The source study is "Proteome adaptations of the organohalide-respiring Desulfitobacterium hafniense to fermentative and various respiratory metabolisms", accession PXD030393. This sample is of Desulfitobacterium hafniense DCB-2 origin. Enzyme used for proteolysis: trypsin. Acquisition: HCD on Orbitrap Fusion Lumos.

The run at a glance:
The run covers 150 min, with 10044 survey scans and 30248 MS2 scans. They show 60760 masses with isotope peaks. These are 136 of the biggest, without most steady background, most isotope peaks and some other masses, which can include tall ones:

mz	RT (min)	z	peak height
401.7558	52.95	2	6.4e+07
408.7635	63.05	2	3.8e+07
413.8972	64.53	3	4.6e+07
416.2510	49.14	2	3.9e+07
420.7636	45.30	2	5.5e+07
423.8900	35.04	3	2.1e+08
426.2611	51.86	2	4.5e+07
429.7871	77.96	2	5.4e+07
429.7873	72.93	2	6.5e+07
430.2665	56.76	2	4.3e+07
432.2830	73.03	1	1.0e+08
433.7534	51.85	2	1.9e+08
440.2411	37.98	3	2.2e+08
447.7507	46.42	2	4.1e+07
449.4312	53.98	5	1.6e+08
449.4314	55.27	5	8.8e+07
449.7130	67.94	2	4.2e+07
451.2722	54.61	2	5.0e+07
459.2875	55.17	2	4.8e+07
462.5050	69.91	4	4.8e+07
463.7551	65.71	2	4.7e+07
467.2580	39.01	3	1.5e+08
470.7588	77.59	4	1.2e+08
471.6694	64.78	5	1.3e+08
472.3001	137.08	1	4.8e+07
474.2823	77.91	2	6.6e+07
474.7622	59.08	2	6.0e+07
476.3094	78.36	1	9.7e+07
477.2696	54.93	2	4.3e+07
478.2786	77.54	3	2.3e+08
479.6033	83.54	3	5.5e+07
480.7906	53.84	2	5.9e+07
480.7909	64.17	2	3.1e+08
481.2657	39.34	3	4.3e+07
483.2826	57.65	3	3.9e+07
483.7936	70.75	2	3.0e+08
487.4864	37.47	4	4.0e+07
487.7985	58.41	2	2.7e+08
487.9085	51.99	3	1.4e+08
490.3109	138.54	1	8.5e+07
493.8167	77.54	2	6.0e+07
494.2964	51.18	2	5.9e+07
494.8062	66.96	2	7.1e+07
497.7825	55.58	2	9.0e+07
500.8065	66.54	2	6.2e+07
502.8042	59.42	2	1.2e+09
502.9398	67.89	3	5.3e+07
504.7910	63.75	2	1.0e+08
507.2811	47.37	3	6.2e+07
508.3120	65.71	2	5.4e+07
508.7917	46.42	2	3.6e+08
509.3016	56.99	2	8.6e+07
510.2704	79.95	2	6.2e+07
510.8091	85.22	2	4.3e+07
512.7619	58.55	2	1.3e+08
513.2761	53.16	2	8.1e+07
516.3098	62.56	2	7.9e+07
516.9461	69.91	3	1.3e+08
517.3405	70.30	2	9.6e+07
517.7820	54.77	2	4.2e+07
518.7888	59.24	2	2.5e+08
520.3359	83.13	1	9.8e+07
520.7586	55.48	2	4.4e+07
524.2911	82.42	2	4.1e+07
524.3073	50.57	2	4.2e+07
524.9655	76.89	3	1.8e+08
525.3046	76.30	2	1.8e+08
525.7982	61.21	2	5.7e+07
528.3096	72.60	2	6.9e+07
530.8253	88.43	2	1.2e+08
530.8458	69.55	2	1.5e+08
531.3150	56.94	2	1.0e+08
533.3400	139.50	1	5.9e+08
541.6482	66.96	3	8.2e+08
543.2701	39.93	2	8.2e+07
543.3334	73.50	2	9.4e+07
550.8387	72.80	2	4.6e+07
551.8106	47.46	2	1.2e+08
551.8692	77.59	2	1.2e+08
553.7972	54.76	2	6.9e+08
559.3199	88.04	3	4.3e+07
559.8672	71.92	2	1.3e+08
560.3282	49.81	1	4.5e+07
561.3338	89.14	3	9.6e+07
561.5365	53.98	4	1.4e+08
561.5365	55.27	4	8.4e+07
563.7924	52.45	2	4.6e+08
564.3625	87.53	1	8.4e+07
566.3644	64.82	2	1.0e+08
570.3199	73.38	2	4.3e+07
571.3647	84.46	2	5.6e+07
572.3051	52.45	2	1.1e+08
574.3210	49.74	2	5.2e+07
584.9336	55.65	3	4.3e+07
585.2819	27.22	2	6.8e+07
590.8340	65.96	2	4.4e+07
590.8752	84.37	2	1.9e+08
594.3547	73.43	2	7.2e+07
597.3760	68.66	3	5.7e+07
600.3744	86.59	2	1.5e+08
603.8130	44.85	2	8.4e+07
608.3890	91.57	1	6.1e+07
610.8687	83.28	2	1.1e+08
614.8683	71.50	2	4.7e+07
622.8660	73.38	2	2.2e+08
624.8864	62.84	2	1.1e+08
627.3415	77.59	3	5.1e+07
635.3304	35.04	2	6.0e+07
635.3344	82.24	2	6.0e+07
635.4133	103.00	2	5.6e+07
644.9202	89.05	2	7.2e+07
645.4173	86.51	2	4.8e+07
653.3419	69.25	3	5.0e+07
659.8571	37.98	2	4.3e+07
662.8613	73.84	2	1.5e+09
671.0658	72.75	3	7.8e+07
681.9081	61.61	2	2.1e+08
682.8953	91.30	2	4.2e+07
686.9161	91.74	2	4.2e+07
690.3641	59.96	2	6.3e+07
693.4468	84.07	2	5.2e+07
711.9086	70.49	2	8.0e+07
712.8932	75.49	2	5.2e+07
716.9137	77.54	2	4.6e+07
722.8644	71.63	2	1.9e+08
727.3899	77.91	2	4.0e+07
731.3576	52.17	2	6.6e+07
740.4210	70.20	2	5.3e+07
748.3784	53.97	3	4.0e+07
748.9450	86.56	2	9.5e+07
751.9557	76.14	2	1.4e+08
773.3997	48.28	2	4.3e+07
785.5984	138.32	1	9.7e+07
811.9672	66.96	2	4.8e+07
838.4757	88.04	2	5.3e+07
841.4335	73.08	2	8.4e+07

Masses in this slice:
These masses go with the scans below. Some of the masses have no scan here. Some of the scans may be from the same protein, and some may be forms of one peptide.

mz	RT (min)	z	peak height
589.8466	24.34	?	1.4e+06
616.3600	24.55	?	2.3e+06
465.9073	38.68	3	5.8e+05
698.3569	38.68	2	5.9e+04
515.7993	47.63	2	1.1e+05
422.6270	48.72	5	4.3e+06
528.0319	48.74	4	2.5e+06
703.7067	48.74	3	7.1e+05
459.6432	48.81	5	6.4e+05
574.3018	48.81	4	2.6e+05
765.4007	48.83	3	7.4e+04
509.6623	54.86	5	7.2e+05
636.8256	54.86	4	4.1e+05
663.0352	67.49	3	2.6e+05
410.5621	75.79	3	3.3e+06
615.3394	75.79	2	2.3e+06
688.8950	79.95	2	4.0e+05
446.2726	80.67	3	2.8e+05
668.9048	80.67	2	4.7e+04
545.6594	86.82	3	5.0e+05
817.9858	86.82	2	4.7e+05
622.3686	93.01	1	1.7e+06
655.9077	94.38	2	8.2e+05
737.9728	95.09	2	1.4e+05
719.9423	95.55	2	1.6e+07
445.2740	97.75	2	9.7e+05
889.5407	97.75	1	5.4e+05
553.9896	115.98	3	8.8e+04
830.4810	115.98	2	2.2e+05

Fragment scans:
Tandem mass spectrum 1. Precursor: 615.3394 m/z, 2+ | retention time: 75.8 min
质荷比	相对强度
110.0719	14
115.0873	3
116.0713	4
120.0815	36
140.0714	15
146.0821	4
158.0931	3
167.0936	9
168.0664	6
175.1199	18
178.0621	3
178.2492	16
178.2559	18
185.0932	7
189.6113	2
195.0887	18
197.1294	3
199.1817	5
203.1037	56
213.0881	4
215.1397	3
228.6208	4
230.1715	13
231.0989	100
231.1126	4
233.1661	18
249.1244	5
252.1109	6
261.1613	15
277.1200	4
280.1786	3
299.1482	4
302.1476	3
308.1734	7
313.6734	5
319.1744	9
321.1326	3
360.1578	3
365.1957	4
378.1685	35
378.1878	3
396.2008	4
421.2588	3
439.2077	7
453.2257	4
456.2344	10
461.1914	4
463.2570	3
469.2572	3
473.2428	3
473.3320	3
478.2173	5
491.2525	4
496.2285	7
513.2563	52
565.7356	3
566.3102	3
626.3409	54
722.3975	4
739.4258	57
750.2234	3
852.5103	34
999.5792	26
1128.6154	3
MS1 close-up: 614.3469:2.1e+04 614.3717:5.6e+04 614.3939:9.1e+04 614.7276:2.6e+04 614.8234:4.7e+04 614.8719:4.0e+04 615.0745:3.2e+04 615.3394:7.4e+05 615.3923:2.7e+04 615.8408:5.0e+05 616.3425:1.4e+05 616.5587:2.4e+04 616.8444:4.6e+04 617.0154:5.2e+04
Peptide call: TEFLLLGHGSR (near certain)
Peak annotations:
ion	m/z
y1	175.1199
y3	319.1744
y4	456.2344
y5	513.2563
y6	626.3409
y6++	313.6734
y7	739.4258
y8	852.5103
y9	999.5792
y10	1128.6154
b2	231.0989
b3	378.1685
b4	491.2525
y1-NH3	158.0931
y3-NH3	302.1476
y4-NH3	439.2077
y5-NH3	496.2285
y7-NH3	722.3975
b2-H2O	213.0881
b3-H2O	360.1578
b4-H2O	473.2428
a2	203.1037
a4	463.2570
internal GH-CO	167.0936
internal GH	195.0887
internal FL-CO	233.1661
internal EF-CO	249.1244
internal GHG	252.1109
internal FL	261.1613
internal EF	277.1200
internal LGH	308.1734
internal LGHG	365.1957
internal LLGH	421.2588
immonium H	110.0719
immonium F	120.0815

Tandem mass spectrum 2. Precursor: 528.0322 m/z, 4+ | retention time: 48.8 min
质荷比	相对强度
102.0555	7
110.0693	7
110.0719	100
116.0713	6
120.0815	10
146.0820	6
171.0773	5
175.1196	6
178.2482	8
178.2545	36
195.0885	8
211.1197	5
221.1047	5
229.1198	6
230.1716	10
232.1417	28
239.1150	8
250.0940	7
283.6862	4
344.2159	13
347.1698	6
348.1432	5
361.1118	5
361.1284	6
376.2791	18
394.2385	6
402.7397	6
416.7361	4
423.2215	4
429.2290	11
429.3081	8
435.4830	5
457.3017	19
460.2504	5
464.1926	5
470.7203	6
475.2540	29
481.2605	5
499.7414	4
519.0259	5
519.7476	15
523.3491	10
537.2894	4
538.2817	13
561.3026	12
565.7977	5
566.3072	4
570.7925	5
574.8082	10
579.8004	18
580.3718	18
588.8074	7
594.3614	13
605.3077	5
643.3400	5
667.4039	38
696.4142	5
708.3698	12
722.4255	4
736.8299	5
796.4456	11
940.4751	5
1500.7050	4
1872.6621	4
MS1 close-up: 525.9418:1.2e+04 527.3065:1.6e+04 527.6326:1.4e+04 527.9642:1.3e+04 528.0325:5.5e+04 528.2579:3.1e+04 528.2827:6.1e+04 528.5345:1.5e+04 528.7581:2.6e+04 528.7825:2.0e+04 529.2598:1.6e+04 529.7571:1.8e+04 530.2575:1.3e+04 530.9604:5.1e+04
Peptide call: (tmt)-NIHTHEGGTHESGFK(tmt) (near certain)
Peak annotations:
ion	m/z
y1	376.2791
y2	523.3491
y3	580.3718
y4	667.4039
y5	796.4456
y9++	574.8082
b1	344.2159
b2	457.3017
b3	594.3614
b5++	416.7361
b6++	481.2605
b8++	538.2817
b9++	588.8074
y8-H2O++	537.2894
y9-H2O++	565.7977
b9-H2O++	579.8004
a2	429.3081
internal HT-CO	211.1197
internal HT-H2O	221.1047
internal HT	239.1150
immonium E	102.0555
immonium H	110.0719
immonium F	120.0815
cleaved tag	230.1716

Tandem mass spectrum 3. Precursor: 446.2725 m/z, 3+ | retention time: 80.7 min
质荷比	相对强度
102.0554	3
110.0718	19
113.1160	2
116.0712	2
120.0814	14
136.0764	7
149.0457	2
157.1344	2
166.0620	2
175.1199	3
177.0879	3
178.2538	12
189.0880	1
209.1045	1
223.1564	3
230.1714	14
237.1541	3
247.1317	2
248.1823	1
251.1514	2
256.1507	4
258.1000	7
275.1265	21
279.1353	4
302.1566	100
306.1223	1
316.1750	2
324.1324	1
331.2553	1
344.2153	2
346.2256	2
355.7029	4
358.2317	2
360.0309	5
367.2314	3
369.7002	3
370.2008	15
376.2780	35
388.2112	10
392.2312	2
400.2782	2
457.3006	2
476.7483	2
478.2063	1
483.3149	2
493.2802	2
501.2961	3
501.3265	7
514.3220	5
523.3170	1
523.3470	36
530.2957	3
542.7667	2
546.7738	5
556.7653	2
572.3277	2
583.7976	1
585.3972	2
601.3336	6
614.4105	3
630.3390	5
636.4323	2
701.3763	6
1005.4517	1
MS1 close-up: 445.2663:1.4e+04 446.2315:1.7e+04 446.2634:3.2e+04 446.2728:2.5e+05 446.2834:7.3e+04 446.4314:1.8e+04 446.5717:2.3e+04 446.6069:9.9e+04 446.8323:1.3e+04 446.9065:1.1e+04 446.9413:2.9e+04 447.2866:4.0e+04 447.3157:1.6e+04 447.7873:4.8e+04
Peptide call: HHILEAIFK(tmt) (near certain)
Peak annotations:
ion	m/z
y1	376.2780
y2	523.3470
y3	636.4323
b2	275.1265
b3	388.2112
b4	501.2961
b4++	251.1514
b5	630.3390
b6	701.3763
b3-H2O	370.2008
a2	247.1317
internal HILE	493.2802
immonium E	102.0554
immonium H	110.0718
immonium F	120.0814
cleaved tag	230.1714

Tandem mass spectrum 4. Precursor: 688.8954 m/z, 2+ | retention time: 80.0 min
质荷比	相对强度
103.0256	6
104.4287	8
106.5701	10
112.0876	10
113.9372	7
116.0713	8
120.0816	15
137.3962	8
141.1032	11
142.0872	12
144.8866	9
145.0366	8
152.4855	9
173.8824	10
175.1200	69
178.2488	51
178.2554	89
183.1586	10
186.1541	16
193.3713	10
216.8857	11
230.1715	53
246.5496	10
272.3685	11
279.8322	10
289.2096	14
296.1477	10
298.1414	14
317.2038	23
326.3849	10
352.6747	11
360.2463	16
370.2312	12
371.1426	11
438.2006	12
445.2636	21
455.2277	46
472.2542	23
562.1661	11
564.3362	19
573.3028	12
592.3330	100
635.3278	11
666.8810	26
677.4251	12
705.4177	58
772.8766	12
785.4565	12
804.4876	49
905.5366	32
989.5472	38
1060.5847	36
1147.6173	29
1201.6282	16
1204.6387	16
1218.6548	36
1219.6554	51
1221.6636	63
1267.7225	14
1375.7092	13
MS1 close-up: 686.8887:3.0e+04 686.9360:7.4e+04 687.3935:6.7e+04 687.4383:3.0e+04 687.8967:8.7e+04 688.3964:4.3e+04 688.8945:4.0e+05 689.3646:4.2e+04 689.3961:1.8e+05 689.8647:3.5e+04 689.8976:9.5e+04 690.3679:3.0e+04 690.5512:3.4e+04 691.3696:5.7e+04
Peptide call: (tmt)-SAGFIVTPAER (near certain)
Peak annotations:
ion	m/z
y1	175.1200
y4	472.2542
y5	573.3028
y7	785.4565
y9	989.5472
y10	1060.5847
b1	317.2038
b3	445.2636
b4	592.3330
b5	705.4177
b6	804.4876
b7	905.5366
y4-NH3	455.2277
b2-H2O	370.2312
a1	289.2096
a2	360.2463
a4	564.3362
a5	677.4251
internal PAE	298.1414
immonium R-NH3	112.0876
immonium F	120.0816
cleaved tag	230.1715

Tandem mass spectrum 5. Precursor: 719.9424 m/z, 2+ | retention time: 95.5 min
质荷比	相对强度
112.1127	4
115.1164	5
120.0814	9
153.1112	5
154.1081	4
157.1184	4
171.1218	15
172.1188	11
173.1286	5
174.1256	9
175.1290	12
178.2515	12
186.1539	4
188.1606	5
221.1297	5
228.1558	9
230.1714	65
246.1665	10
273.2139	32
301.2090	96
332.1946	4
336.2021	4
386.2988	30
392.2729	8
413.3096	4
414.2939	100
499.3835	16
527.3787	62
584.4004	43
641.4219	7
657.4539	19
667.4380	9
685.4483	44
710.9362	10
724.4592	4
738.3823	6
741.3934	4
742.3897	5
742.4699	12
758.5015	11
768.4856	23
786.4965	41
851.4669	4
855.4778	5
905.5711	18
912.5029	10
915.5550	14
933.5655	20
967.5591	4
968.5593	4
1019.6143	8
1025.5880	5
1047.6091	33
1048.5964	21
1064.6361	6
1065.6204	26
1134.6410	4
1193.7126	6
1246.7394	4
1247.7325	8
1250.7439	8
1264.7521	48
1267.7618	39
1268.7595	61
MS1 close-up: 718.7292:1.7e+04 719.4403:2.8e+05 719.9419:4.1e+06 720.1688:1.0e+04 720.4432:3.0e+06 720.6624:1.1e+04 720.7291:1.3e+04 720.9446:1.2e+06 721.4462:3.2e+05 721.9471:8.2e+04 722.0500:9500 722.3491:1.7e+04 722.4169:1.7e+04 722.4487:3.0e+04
Peptide call: unidentified

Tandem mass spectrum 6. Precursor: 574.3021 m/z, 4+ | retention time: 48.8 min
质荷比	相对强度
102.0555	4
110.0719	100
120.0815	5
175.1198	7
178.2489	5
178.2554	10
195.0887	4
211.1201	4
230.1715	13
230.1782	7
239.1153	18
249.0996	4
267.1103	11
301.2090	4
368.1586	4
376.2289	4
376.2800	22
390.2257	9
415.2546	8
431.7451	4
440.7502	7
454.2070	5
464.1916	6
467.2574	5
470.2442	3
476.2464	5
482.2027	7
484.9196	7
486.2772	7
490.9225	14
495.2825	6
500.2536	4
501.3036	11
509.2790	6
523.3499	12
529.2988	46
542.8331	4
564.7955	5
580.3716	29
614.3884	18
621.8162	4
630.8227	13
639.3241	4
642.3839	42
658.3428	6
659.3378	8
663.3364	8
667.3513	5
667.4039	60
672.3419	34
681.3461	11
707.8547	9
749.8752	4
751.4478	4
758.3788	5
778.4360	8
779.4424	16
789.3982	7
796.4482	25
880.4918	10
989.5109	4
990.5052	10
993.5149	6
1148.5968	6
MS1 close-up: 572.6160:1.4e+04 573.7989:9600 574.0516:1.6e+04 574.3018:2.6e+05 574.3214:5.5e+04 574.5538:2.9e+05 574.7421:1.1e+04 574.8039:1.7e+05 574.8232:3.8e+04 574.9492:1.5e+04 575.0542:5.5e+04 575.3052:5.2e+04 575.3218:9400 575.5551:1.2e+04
Compared with scan 2, the neutral mass is about 185.08 Da heavier. Recurring here: that scan's y1, y2, y3, y4 and y5. Shifted by that mass, divided by the ion's charge: scan 2's b1 to 529.2988 (b3 here), b2 to 642.3839 (b4 here), b3 to 779.4424 (b5 here), b5++ to 509.2790 (b7++ here), b8++ to 630.8227 (b10++ here).
Peptide call: (tmt)-ANNIHTHEGGTHESGFK(tmt) (near certain)
Peak annotations:
ion	m/z
y1	376.2800
y2	523.3499
y3	580.3716
y4	667.4039
y5	796.4482
y6++	467.2574
y9	1148.5968
y10++	639.3241
y11++	707.8547
y12++	758.3788
b1	301.2090
b2	415.2546
b3	529.2988
b4	642.3839
b5	779.4424
b5++	390.2257
b6	880.4918
b6++	440.7502
b7++	509.2790
b10++	630.8227
b11++	681.3461
b12++	749.8752
b12+++	500.2536
y5-H2O	778.4360
b6-H2O++	431.7451
b8-H2O++	564.7955
b10-H2O++	621.8162
b11-H2O++	672.3419
a3	501.3036
a4	614.3884
a5	751.4478
internal HT-CO	211.1201
internal HT	239.1153
internal HE-H2O	249.0996
internal HE	267.1103
internal THE	368.1586
immonium E	102.0555
immonium H	110.0719
immonium F	120.0815
cleaved tag	230.1715

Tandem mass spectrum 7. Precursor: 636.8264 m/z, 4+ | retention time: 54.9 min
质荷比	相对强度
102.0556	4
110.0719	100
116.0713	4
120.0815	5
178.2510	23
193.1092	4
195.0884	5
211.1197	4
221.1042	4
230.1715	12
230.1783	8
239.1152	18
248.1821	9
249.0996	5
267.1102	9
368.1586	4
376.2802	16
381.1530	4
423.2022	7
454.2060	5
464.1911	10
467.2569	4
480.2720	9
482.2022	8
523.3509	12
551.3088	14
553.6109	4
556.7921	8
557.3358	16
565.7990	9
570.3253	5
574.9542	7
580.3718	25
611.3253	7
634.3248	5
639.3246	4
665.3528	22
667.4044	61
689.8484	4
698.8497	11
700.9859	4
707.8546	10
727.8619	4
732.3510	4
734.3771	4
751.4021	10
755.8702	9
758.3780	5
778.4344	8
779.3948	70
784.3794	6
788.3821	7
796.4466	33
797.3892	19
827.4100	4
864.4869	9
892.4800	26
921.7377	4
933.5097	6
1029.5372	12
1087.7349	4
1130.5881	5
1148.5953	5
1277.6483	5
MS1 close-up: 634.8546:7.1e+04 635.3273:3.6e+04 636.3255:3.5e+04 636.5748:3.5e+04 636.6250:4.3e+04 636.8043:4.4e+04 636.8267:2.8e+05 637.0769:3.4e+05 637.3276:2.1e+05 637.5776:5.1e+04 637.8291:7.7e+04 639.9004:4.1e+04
Against scan 6, this peptide measures about 250.10 Da heavier. Recurring here: scan 6's y3, y4, y5, y6++, y9, y10++, y11++ and y12++. Moved by the same mass: scan 6's b1 to 551.3088 (b3 here), b2 to 665.3528 (b4 here), b3 to 779.3948 (b5 here), b4 to 892.4800 (b6 here), b5 to 1029.5372 (b7 here).
Peptide call: (tmt)-SYANNIHTHEGGTHESGFK(tmt) (near certain)
Peak annotations:
ion	m/z
y1	376.2802
y2	523.3509
y3	580.3718
y4	667.4044
y5	796.4466
y6	933.5097
y6++	467.2569
y9	1148.5953
y10	1277.6483
y10++	639.3246
y11++	707.8546
y12++	758.3780
b2	480.2720
b3	551.3088
b4	665.3528
b5	779.3948
b6	892.4800
b7	1029.5372
b8	1130.5881
b8++	565.7990
b9++	634.3248
b10++	698.8497
b12++	755.8702
y5-H2O	778.4344
b8-H2O++	556.7921
b10-H2O++	689.8484
b13-H2O++	797.3892
a5	751.4021
a6	864.4869
internal HT-CO	211.1197
internal HT-H2O	221.1042
internal HT	239.1152
internal HE-H2O	249.0996
internal HE	267.1102
internal THE	368.1586
internal HEGG	381.1530
immonium E	102.0556
immonium H	110.0719
immonium F	120.0815
cleaved tag	230.1715

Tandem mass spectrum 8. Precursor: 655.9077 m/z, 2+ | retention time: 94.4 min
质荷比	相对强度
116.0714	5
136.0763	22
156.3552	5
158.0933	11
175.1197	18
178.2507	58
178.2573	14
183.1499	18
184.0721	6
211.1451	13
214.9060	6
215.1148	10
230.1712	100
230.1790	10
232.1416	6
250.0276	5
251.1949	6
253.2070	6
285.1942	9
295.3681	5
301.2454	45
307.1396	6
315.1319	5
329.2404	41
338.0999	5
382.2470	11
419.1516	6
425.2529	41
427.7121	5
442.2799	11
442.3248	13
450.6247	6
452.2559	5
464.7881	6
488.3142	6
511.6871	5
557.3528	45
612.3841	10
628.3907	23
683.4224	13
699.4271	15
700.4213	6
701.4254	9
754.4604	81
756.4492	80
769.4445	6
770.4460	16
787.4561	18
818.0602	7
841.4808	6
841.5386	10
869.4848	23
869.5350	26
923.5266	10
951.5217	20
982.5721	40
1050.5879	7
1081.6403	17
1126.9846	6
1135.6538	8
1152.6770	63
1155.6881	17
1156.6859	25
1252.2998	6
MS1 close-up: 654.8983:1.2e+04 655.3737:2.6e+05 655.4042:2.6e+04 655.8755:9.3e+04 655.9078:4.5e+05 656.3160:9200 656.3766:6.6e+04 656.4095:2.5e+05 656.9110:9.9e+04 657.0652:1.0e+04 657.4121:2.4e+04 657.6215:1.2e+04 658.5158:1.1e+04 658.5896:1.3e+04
Peptide call: (tmt)-VIDAAGLPLGR (near certain)
Peak annotations:
ion	m/z
y1	175.1197
y2	232.1416
y4	442.2799
y6	612.3841
y7	683.4224
y8	754.4604
y9	869.4848
y10	982.5721
b1	329.2404
b2	442.3248
b3	557.3528
b4	628.3907
b5	699.4271
b6	756.4492
b7	869.5350
y1-NH3	158.0933
y2-NH3	215.1148
y4-NH3	425.2529
a1	301.2454
a7	841.5386
internal LP-CO	183.1499
internal LP	211.1451
internal DAAG	315.1319
cleaved tag	230.1712

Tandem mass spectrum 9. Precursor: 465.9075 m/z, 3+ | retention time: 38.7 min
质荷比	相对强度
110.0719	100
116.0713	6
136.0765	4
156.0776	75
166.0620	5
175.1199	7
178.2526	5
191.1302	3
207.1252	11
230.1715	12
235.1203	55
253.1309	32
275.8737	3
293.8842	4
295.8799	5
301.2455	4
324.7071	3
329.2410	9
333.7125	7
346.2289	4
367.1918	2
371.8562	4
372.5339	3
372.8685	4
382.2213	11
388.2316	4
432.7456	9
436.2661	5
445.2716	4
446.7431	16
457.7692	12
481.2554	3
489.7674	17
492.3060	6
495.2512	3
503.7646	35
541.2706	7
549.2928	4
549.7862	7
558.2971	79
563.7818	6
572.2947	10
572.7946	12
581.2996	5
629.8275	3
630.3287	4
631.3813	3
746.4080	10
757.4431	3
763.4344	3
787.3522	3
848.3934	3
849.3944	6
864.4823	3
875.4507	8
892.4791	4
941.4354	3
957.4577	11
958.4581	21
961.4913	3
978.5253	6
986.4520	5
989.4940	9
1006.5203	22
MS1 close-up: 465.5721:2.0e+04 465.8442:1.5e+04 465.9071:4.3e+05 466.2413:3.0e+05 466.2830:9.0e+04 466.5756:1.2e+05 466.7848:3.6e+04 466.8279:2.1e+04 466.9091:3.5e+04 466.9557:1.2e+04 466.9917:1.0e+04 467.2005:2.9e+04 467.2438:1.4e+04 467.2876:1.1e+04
Peptide call: (tmt)-VYRDENHPH (near certain)
Peak annotations:
ion	m/z
y1	156.0776
y2	253.1309
b1	329.2410
b2	492.3060
b3++	324.7071
b4	763.4344
b4++	382.2213
b5	892.4791
b5++	446.7431
b6	1006.5203
b6++	503.7646
b7++	572.2947
y2-H2O	235.1203
b3-NH3	631.3813
b4-NH3	746.4080
b5-NH3	875.4507
b6-NH3	989.4940
b6-NH3++	495.2512
b7-NH3++	563.7818
a1	301.2455
a5	864.4823
a6	978.5253
immonium H	110.0719
immonium Y	136.0765
cleaved tag	230.1715
b7++ iso1	572.7946

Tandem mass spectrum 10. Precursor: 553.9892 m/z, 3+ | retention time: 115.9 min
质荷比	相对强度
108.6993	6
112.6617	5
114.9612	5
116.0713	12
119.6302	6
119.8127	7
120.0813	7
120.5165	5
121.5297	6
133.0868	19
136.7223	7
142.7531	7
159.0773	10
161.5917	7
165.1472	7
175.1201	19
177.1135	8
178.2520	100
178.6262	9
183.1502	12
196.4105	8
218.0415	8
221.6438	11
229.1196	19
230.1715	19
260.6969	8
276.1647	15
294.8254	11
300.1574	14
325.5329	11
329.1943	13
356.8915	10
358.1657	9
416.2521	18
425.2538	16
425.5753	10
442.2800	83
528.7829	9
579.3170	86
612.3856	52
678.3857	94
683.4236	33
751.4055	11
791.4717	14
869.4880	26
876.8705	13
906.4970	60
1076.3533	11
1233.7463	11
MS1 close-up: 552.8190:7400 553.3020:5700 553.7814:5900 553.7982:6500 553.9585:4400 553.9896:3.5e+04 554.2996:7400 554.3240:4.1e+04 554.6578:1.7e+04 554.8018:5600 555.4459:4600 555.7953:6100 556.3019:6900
Against scan 8, this peptide measures about 349.14 Da heavier. Shared peaks include scan 8's y1, y4, y6, y7 and y9. Moved by the same mass: scan 8's b1 to 678.3857 (b3 here), b2 to 791.4717 (b4 here), b3 to 906.4970 (b5 here).
Peptide call: (tmt)-WYVIDAAGLPLGR (near certain)
Peak annotations:
ion	m/z
y1	175.1201
y4	442.2800
y4++	221.6438
y6	612.3856
y7	683.4236
y9	869.4880
b1	416.2521
b2	579.3170
b3	678.3857
b4	791.4717
b5	906.4970
y4-NH3	425.2538
internal ID	229.1196
internal IDA	300.1574
cleaved tag	230.1715

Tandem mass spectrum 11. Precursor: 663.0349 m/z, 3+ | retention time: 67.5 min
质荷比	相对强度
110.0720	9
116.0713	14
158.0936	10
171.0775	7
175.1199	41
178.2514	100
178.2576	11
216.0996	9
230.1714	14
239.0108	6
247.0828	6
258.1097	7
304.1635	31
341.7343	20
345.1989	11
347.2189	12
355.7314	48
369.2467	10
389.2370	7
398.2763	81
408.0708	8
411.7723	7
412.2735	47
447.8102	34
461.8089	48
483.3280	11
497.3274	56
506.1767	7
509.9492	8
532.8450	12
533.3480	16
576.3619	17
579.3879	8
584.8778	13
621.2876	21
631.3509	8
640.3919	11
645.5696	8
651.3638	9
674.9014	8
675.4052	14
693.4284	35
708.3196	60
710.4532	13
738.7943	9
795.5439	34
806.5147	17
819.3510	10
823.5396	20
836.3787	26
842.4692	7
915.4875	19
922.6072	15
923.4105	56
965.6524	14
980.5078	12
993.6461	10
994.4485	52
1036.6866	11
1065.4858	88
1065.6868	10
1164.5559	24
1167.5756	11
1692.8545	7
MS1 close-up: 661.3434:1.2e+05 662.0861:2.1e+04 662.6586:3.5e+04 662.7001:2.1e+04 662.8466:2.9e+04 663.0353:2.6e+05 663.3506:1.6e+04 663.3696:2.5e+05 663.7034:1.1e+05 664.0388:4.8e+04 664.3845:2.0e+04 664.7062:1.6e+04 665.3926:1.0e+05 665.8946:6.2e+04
Peptide call: (tmt)-RPINLVAASQSSTEER (near certain)
Peak annotations:
ion	m/z
y1	175.1199
y2	304.1635
y5	621.2876
y6	708.3196
y7	836.3787
y8	923.4105
y9	994.4485
y10	1065.4858
y11	1164.5559
b2	483.3280
b4	710.4532
b4++	355.7314
b5	823.5396
b5++	412.2735
b6	922.6072
b6++	461.8089
b7	993.6461
b7++	497.3274
b8++	532.8450
b9++	576.3619
b10++	640.3919
b14++	842.4692
y1-NH3	158.0936
y7-NH3	819.3510
b3-NH3	579.3879
b4-NH3	693.4284
b4-NH3++	347.2189
b5-NH3	806.5147
b11-H2O++	674.9014
a5	795.5439
a7	965.6524
internal SQ	216.0996
cleaved tag	230.1714
b8++ iso1	533.3480

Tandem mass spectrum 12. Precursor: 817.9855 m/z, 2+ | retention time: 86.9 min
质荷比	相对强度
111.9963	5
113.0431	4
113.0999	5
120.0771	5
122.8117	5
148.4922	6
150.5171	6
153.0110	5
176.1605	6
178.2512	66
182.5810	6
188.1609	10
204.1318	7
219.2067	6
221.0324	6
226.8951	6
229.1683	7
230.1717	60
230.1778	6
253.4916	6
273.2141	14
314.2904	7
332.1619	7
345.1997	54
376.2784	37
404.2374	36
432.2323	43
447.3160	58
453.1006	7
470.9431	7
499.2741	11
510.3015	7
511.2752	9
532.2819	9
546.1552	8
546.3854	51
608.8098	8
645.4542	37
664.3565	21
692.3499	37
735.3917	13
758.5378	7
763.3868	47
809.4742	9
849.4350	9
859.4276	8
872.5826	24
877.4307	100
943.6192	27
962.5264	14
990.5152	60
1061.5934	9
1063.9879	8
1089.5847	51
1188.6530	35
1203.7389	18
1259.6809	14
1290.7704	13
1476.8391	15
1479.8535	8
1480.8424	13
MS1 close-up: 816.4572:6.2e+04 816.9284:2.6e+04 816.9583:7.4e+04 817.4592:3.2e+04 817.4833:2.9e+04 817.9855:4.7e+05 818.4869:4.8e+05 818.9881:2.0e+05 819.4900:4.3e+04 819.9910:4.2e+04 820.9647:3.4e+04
Peptide call: (tmt)-DSPYANIVVAK(tmt) (near certain)
Peak annotations:
ion	m/z
y1	376.2784
y2	447.3160
y3	546.3854
y4	645.4542
y5	758.5378
y6	872.5826
y7	943.6192
y9	1203.7389
y10	1290.7704
b1	345.1997
b2	432.2323
b4	692.3499
b5	763.3868
b6	877.4307
b7	990.5152
b8	1089.5847
b9	1188.6530
b10	1259.6809
b3-H2O	511.2752
b6-H2O	859.4276
a2	404.2374
a4	664.3565
a5	735.3917
a6	849.4350
a7	962.5264
a8	1061.5934
p-NH3++	809.4742
internal PYA	332.1619
cleaved tag	230.1717

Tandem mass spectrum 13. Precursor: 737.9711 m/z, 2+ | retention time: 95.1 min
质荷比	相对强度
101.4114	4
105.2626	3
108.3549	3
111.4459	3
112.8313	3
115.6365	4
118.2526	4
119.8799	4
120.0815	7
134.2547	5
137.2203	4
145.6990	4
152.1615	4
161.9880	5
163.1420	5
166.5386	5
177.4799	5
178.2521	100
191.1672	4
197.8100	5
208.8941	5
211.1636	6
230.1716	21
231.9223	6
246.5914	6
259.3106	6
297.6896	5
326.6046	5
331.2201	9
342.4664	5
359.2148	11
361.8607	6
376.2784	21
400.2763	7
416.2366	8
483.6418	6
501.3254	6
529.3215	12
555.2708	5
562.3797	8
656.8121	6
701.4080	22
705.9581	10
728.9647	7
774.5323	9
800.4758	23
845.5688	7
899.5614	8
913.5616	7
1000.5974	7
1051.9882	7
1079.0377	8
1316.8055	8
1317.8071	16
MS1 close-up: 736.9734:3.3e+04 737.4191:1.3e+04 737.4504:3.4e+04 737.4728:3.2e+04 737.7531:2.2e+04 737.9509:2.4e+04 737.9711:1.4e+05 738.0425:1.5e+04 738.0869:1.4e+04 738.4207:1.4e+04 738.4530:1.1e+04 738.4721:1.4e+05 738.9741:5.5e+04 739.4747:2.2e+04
Peptide call: (tmt)-EGLTAVISVK(tmt) (near certain)
Peak annotations:
ion	m/z
y1	376.2784
y3	562.3797
y5	774.5323
y6	845.5688
b1	359.2148
b2	416.2366
b3	529.3215
b5	701.4080
b6	800.4758
b7	913.5616
b8	1000.5974
a1	331.2201
a3	501.3254
p-H2O++	728.9647
cleaved tag	230.1716

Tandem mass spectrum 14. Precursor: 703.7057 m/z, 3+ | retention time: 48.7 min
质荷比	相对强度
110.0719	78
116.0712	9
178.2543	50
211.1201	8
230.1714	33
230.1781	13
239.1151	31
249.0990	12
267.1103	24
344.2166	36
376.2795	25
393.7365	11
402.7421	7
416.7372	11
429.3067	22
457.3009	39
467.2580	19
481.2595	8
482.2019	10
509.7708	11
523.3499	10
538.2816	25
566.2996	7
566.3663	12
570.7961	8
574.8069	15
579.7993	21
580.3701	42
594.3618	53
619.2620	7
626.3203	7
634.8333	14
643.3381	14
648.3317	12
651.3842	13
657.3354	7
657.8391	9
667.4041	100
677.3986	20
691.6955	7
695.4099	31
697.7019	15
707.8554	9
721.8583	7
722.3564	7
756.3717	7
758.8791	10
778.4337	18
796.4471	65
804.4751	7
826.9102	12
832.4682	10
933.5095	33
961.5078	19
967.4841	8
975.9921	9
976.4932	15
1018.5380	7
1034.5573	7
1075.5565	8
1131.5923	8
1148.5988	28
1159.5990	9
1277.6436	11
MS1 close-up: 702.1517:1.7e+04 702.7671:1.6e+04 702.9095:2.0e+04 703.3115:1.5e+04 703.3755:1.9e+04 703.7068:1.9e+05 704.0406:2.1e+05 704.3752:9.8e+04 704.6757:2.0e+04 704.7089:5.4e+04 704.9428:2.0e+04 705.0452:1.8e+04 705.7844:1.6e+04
The same neutral mass as scan 2, at another charge and at about the same time. Recurring here: that scan's b6++, b8++, y1, y2, y3, y4, y5 and y9++.
Peptide call: (tmt)-NIHTHEGGTHESGFK(tmt) (near certain)
Peak annotations:
ion	m/z
y1	376.2795
y2	523.3499
y3	580.3701
y4	667.4041
y5	796.4471
y6	933.5095
y6++	467.2580
y7	1034.5573
y9	1148.5988
y9++	574.8069
y10	1277.6436
y11++	707.8554
y13++	826.9102
b1	344.2166
b2	457.3009
b3	594.3618
b4	695.4099
b5	832.4682
b5++	416.7372
b6	961.5078
b6++	481.2595
b7	1018.5380
b7++	509.7708
b8	1075.5565
b8++	538.2816
b10++	657.3354
b11++	721.8583
y5-H2O	778.4337
b4-H2O	677.3986
b9-H2O++	579.7993
b10-H2O++	648.3317
b12-H2O++	756.3717
a2	429.3067
a3	566.3663
a5	804.4751
p-H2O+++	697.7019
internal HT-CO	211.1201
internal HT	239.1151
internal HE-H2O	249.0990
internal HE	267.1103
immonium H	110.0719
cleaved tag	230.1714
b10++ iso1	657.8391
b11++ iso1	722.3564

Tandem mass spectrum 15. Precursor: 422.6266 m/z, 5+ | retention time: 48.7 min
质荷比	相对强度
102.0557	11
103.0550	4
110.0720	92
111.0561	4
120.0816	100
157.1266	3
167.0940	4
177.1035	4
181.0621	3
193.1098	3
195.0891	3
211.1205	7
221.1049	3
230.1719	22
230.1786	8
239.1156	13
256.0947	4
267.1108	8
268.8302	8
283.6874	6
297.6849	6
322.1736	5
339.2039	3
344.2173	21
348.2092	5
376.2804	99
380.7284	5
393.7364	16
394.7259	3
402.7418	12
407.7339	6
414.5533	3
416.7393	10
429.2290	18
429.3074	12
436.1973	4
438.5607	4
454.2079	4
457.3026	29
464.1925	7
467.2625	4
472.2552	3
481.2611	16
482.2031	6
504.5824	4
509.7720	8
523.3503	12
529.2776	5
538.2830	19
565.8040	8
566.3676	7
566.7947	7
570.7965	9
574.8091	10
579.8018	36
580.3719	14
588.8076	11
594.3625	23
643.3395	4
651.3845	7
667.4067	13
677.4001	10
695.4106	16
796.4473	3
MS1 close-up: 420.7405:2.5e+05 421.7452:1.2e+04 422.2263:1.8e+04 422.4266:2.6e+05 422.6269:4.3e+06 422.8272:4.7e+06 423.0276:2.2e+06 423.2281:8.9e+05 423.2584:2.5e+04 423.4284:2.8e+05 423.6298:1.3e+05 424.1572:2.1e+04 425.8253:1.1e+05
Same neutral mass as scan 14, at another charge and at about the same time. Shared peaks include scan 14's b8++, y1, y2, y3, y4, y5, y6++ and y9++.
Peptide call: (tmt)-NIHTHEGGTHESGFK(tmt) (near certain)
Peak annotations:
ion	m/z
y1	376.2804
y2	523.3503
y3	580.3719
y4	667.4067
y5	796.4473
y6++	467.2625
y9++	574.8091
b1	344.2173
b2	457.3026
b3	594.3625
b3++	297.6849
b4	695.4106
b4++	348.2092
b5++	416.7393
b6++	481.2611
b7++	509.7720
b8++	538.2830
b9++	588.8076
b10+++	438.5607
y9-H2O++	565.8040
b4-H2O	677.4001
b4-H2O++	339.2039
b5-H2O++	407.7339
b6-H2O++	472.2552
b8-H2O++	529.2776
b9-H2O++	579.8018
a2	429.3074
a3	566.3676
internal HT-CO	211.1205
internal HT-H2O	221.1049
internal HT	239.1156
internal HE	267.1108
immonium E	102.0557
immonium H	110.0720
immonium F	120.0816
cleaved tag	230.1719

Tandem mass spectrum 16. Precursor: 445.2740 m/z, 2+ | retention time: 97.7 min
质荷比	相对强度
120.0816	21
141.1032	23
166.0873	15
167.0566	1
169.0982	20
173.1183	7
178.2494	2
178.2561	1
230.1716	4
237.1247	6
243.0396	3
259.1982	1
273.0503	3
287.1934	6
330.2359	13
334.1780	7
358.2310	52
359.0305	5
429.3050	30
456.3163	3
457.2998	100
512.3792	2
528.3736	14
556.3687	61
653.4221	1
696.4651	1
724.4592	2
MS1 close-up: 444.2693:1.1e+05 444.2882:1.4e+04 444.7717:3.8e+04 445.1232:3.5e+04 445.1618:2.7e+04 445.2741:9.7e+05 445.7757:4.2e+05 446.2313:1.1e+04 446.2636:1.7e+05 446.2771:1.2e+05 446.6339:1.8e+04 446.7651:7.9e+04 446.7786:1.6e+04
Peptide call: (tmt)-GAVVPAF (near certain)
Peak annotations:
ion	m/z
y1	166.0873
y2	237.1247
y3	334.1780
b1	287.1934
b2	358.2310
b3	457.2998
b4	556.3687
b5	653.4221
b6	724.4592
a1	259.1982
a2	330.2359
a3	429.3050
a4	528.3736
a6	696.4651
internal PA-CO	141.1032
internal PA	169.0982
immonium F	120.0816
cleaved tag	230.1716

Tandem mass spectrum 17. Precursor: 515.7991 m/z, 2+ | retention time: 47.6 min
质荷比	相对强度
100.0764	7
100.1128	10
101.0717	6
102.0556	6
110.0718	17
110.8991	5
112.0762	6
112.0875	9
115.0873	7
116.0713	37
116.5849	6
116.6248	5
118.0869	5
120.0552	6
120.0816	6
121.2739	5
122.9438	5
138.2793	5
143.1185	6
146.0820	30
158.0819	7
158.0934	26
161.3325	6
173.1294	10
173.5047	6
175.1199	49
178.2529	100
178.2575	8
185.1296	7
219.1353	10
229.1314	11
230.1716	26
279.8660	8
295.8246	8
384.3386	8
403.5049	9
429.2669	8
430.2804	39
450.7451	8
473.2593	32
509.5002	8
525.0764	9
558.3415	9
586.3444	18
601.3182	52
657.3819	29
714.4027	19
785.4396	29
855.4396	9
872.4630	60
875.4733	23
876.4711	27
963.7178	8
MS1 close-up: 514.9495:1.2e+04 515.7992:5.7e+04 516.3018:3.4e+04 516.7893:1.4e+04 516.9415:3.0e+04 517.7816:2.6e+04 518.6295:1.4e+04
Peptide call: no peptide assigned

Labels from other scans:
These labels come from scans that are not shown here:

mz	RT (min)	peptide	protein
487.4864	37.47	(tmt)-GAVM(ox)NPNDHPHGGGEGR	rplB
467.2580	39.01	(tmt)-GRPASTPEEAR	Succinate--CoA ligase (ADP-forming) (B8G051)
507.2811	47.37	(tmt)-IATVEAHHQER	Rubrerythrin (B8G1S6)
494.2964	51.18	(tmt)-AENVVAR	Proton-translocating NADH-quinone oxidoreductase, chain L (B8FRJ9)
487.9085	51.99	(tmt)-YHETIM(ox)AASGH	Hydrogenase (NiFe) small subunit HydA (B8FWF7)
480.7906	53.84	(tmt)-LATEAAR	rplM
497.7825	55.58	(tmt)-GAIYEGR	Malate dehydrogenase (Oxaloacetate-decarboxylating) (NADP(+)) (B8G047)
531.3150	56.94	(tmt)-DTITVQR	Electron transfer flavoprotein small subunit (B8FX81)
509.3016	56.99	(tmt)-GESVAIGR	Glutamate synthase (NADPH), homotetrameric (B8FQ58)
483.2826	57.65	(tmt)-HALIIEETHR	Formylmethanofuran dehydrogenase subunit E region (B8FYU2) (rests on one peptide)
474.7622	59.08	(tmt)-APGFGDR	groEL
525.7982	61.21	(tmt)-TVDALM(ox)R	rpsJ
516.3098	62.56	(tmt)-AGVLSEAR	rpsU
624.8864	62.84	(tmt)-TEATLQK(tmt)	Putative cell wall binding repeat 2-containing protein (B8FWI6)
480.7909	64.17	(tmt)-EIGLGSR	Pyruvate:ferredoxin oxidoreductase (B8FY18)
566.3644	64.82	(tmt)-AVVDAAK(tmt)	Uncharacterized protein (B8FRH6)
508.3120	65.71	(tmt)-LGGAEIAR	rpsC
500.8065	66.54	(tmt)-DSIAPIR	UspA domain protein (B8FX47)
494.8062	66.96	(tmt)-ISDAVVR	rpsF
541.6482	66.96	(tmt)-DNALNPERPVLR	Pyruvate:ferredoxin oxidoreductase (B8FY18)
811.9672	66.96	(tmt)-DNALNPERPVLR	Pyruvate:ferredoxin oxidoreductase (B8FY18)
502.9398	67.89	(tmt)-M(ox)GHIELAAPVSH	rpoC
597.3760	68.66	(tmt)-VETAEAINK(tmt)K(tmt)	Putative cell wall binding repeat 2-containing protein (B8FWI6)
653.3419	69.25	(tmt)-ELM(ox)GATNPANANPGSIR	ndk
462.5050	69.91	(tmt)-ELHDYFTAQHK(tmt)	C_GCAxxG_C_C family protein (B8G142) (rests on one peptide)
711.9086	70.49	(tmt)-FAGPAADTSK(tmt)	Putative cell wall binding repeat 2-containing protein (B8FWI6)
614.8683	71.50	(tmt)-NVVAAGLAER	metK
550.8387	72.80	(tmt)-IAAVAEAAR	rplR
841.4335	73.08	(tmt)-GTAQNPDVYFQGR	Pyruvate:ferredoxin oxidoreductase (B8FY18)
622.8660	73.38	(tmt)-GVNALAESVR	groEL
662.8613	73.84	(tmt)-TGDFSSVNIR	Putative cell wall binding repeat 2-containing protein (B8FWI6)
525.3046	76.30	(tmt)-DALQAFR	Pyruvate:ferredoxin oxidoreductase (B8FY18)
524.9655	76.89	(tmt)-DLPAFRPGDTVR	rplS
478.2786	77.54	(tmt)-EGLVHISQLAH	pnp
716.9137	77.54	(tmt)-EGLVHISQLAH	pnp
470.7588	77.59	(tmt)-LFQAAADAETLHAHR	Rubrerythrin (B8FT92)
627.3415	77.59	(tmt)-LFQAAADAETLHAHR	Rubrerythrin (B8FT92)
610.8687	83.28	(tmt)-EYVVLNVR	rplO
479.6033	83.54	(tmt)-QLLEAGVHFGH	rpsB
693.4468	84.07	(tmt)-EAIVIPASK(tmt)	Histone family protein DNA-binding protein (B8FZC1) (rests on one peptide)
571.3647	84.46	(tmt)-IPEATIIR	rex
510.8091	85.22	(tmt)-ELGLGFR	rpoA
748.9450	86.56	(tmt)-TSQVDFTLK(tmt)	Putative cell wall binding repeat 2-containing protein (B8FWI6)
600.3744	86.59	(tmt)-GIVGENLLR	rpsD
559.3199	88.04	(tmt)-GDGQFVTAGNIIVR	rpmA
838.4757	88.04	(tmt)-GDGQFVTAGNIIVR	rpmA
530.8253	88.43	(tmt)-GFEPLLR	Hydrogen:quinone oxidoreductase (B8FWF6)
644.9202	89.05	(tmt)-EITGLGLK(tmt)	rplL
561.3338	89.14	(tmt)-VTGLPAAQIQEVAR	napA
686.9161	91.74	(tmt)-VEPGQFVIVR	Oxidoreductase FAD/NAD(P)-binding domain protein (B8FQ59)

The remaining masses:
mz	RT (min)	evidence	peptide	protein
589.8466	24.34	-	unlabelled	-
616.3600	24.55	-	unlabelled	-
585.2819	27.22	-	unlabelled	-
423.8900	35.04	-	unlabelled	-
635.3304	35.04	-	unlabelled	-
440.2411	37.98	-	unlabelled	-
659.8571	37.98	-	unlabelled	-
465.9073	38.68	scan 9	(tmt)-VYRDENHPH	rplM
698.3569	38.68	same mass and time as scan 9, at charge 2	(tmt)-VYRDENHPH	rplM
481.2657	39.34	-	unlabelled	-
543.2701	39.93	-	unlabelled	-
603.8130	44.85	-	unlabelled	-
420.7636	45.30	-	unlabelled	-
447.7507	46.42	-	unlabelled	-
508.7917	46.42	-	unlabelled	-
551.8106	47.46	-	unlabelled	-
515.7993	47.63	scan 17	unlabelled	-
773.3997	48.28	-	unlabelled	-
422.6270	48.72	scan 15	(tmt)-NIHTHEGGTHESGFK(tmt)	gyrB
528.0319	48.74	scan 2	(tmt)-NIHTHEGGTHESGFK(tmt)	gyrB
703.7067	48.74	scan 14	(tmt)-NIHTHEGGTHESGFK(tmt)	gyrB
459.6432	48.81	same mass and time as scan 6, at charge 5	(tmt)-ANNIHTHEGGTHESGFK(tmt)	gyrB
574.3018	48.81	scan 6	(tmt)-ANNIHTHEGGTHESGFK(tmt)	gyrB
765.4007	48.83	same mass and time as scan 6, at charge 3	(tmt)-ANNIHTHEGGTHESGFK(tmt)	gyrB
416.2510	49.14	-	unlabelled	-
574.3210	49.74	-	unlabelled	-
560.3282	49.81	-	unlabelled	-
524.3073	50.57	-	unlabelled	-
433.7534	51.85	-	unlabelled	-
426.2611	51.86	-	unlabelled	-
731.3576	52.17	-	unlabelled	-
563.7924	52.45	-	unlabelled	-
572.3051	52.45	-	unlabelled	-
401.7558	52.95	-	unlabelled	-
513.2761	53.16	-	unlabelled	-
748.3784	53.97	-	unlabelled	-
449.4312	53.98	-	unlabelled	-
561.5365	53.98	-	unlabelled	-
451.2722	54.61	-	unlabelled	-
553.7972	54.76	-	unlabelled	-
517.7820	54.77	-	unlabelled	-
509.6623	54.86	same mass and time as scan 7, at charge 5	(tmt)-SYANNIHTHEGGTHESGFK(tmt)	gyrB
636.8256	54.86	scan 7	(tmt)-SYANNIHTHEGGTHESGFK(tmt)	gyrB
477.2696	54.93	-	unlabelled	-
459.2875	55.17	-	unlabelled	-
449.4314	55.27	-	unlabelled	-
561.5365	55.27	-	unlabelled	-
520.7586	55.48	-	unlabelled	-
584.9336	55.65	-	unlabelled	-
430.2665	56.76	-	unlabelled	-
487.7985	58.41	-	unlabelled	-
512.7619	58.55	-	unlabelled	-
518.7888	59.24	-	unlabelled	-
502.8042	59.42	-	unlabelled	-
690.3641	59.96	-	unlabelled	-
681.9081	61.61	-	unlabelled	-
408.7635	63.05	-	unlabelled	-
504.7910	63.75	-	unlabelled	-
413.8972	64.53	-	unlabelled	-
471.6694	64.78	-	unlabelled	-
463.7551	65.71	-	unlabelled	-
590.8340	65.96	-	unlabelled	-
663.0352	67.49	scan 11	(tmt)-RPINLVAASQSSTEER	hfq
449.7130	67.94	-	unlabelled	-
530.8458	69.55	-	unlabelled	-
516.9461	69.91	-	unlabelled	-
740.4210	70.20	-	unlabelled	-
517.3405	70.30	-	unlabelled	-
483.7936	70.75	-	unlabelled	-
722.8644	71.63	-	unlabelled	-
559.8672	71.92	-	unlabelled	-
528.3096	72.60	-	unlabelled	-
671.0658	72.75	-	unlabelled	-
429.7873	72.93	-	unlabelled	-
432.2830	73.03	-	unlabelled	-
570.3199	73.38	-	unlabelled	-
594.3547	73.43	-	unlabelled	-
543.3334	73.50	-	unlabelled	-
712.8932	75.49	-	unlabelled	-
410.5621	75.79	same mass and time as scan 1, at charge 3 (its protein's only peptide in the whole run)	TEFLLLGHGSR	Cobalamin (Vitamin B12) biosynthesis CbiX protein (B8G240) (rests on one peptide)
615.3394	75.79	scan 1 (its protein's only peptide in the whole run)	TEFLLLGHGSR	Cobalamin (Vitamin B12) biosynthesis CbiX protein (B8G240) (rests on one peptide)
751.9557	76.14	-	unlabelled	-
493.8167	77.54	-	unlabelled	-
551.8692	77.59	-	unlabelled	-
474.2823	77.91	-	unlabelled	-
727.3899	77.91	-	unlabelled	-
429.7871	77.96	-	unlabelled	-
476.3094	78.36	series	probably an ethoxylated polymer, in a series with steps of C2H4O	-
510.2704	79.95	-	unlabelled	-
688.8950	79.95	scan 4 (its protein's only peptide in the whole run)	(tmt)-SAGFIVTPAER	Zinc finger SWIM domain protein (B8FRC7) (rests on one peptide)
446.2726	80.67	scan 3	HHILEAIFK(tmt)	hisB
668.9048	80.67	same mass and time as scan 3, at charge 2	HHILEAIFK(tmt)	hisB
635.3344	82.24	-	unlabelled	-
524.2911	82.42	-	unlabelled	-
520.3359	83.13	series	probably an ethoxylated polymer, in a series with steps of C2H4O	-
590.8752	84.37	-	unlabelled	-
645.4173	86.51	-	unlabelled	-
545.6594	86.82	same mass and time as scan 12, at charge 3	(tmt)-DSPYANIVVAK(tmt)	Lipoprotein (B8FP12)
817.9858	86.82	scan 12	(tmt)-DSPYANIVVAK(tmt)	Lipoprotein (B8FP12)
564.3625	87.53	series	probably an ethoxylated polymer, in a series with steps of C2H4O	-
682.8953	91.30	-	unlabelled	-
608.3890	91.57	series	probably an ethoxylated polymer, in a series with steps of C2H4O	-
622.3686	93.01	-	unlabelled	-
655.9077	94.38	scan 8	(tmt)-VIDAAGLPLGR	rplM
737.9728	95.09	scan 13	(tmt)-EGLTAVISVK(tmt)	gyrB
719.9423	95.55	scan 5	unlabelled	-
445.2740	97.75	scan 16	(tmt)-GAVVPAF	Lipoprotein (B8FP12)
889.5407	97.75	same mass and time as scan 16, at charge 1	(tmt)-GAVVPAF	Lipoprotein (B8FP12)
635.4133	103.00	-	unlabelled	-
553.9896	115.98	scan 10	(tmt)-WYVIDAAGLPLGR	rplM
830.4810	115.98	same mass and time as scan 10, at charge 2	(tmt)-WYVIDAAGLPLGR	rplM
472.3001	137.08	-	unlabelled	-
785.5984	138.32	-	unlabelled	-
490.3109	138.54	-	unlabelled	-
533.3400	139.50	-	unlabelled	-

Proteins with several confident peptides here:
- Scans 2, 6, 7, 13, 14 and 15: 4 peptides of DNA gyrase subunit B (gyrB, B8FXX0). These scans cover residues 279-297 and 328-337 of its 644 residues.
- Scans 8, 9 and 10: 3 peptides of Large ribosomal subunit protein uL13 (rplM, B8FW04). These scans cover residues 15-27 and 124-132 of its 143 residues.
- Scans 12 and 16: 2 peptides of Lipoprotein (Dhaf_1485, B8FP12). These scans cover residues 234-244 and 275-281 of its 281 residues.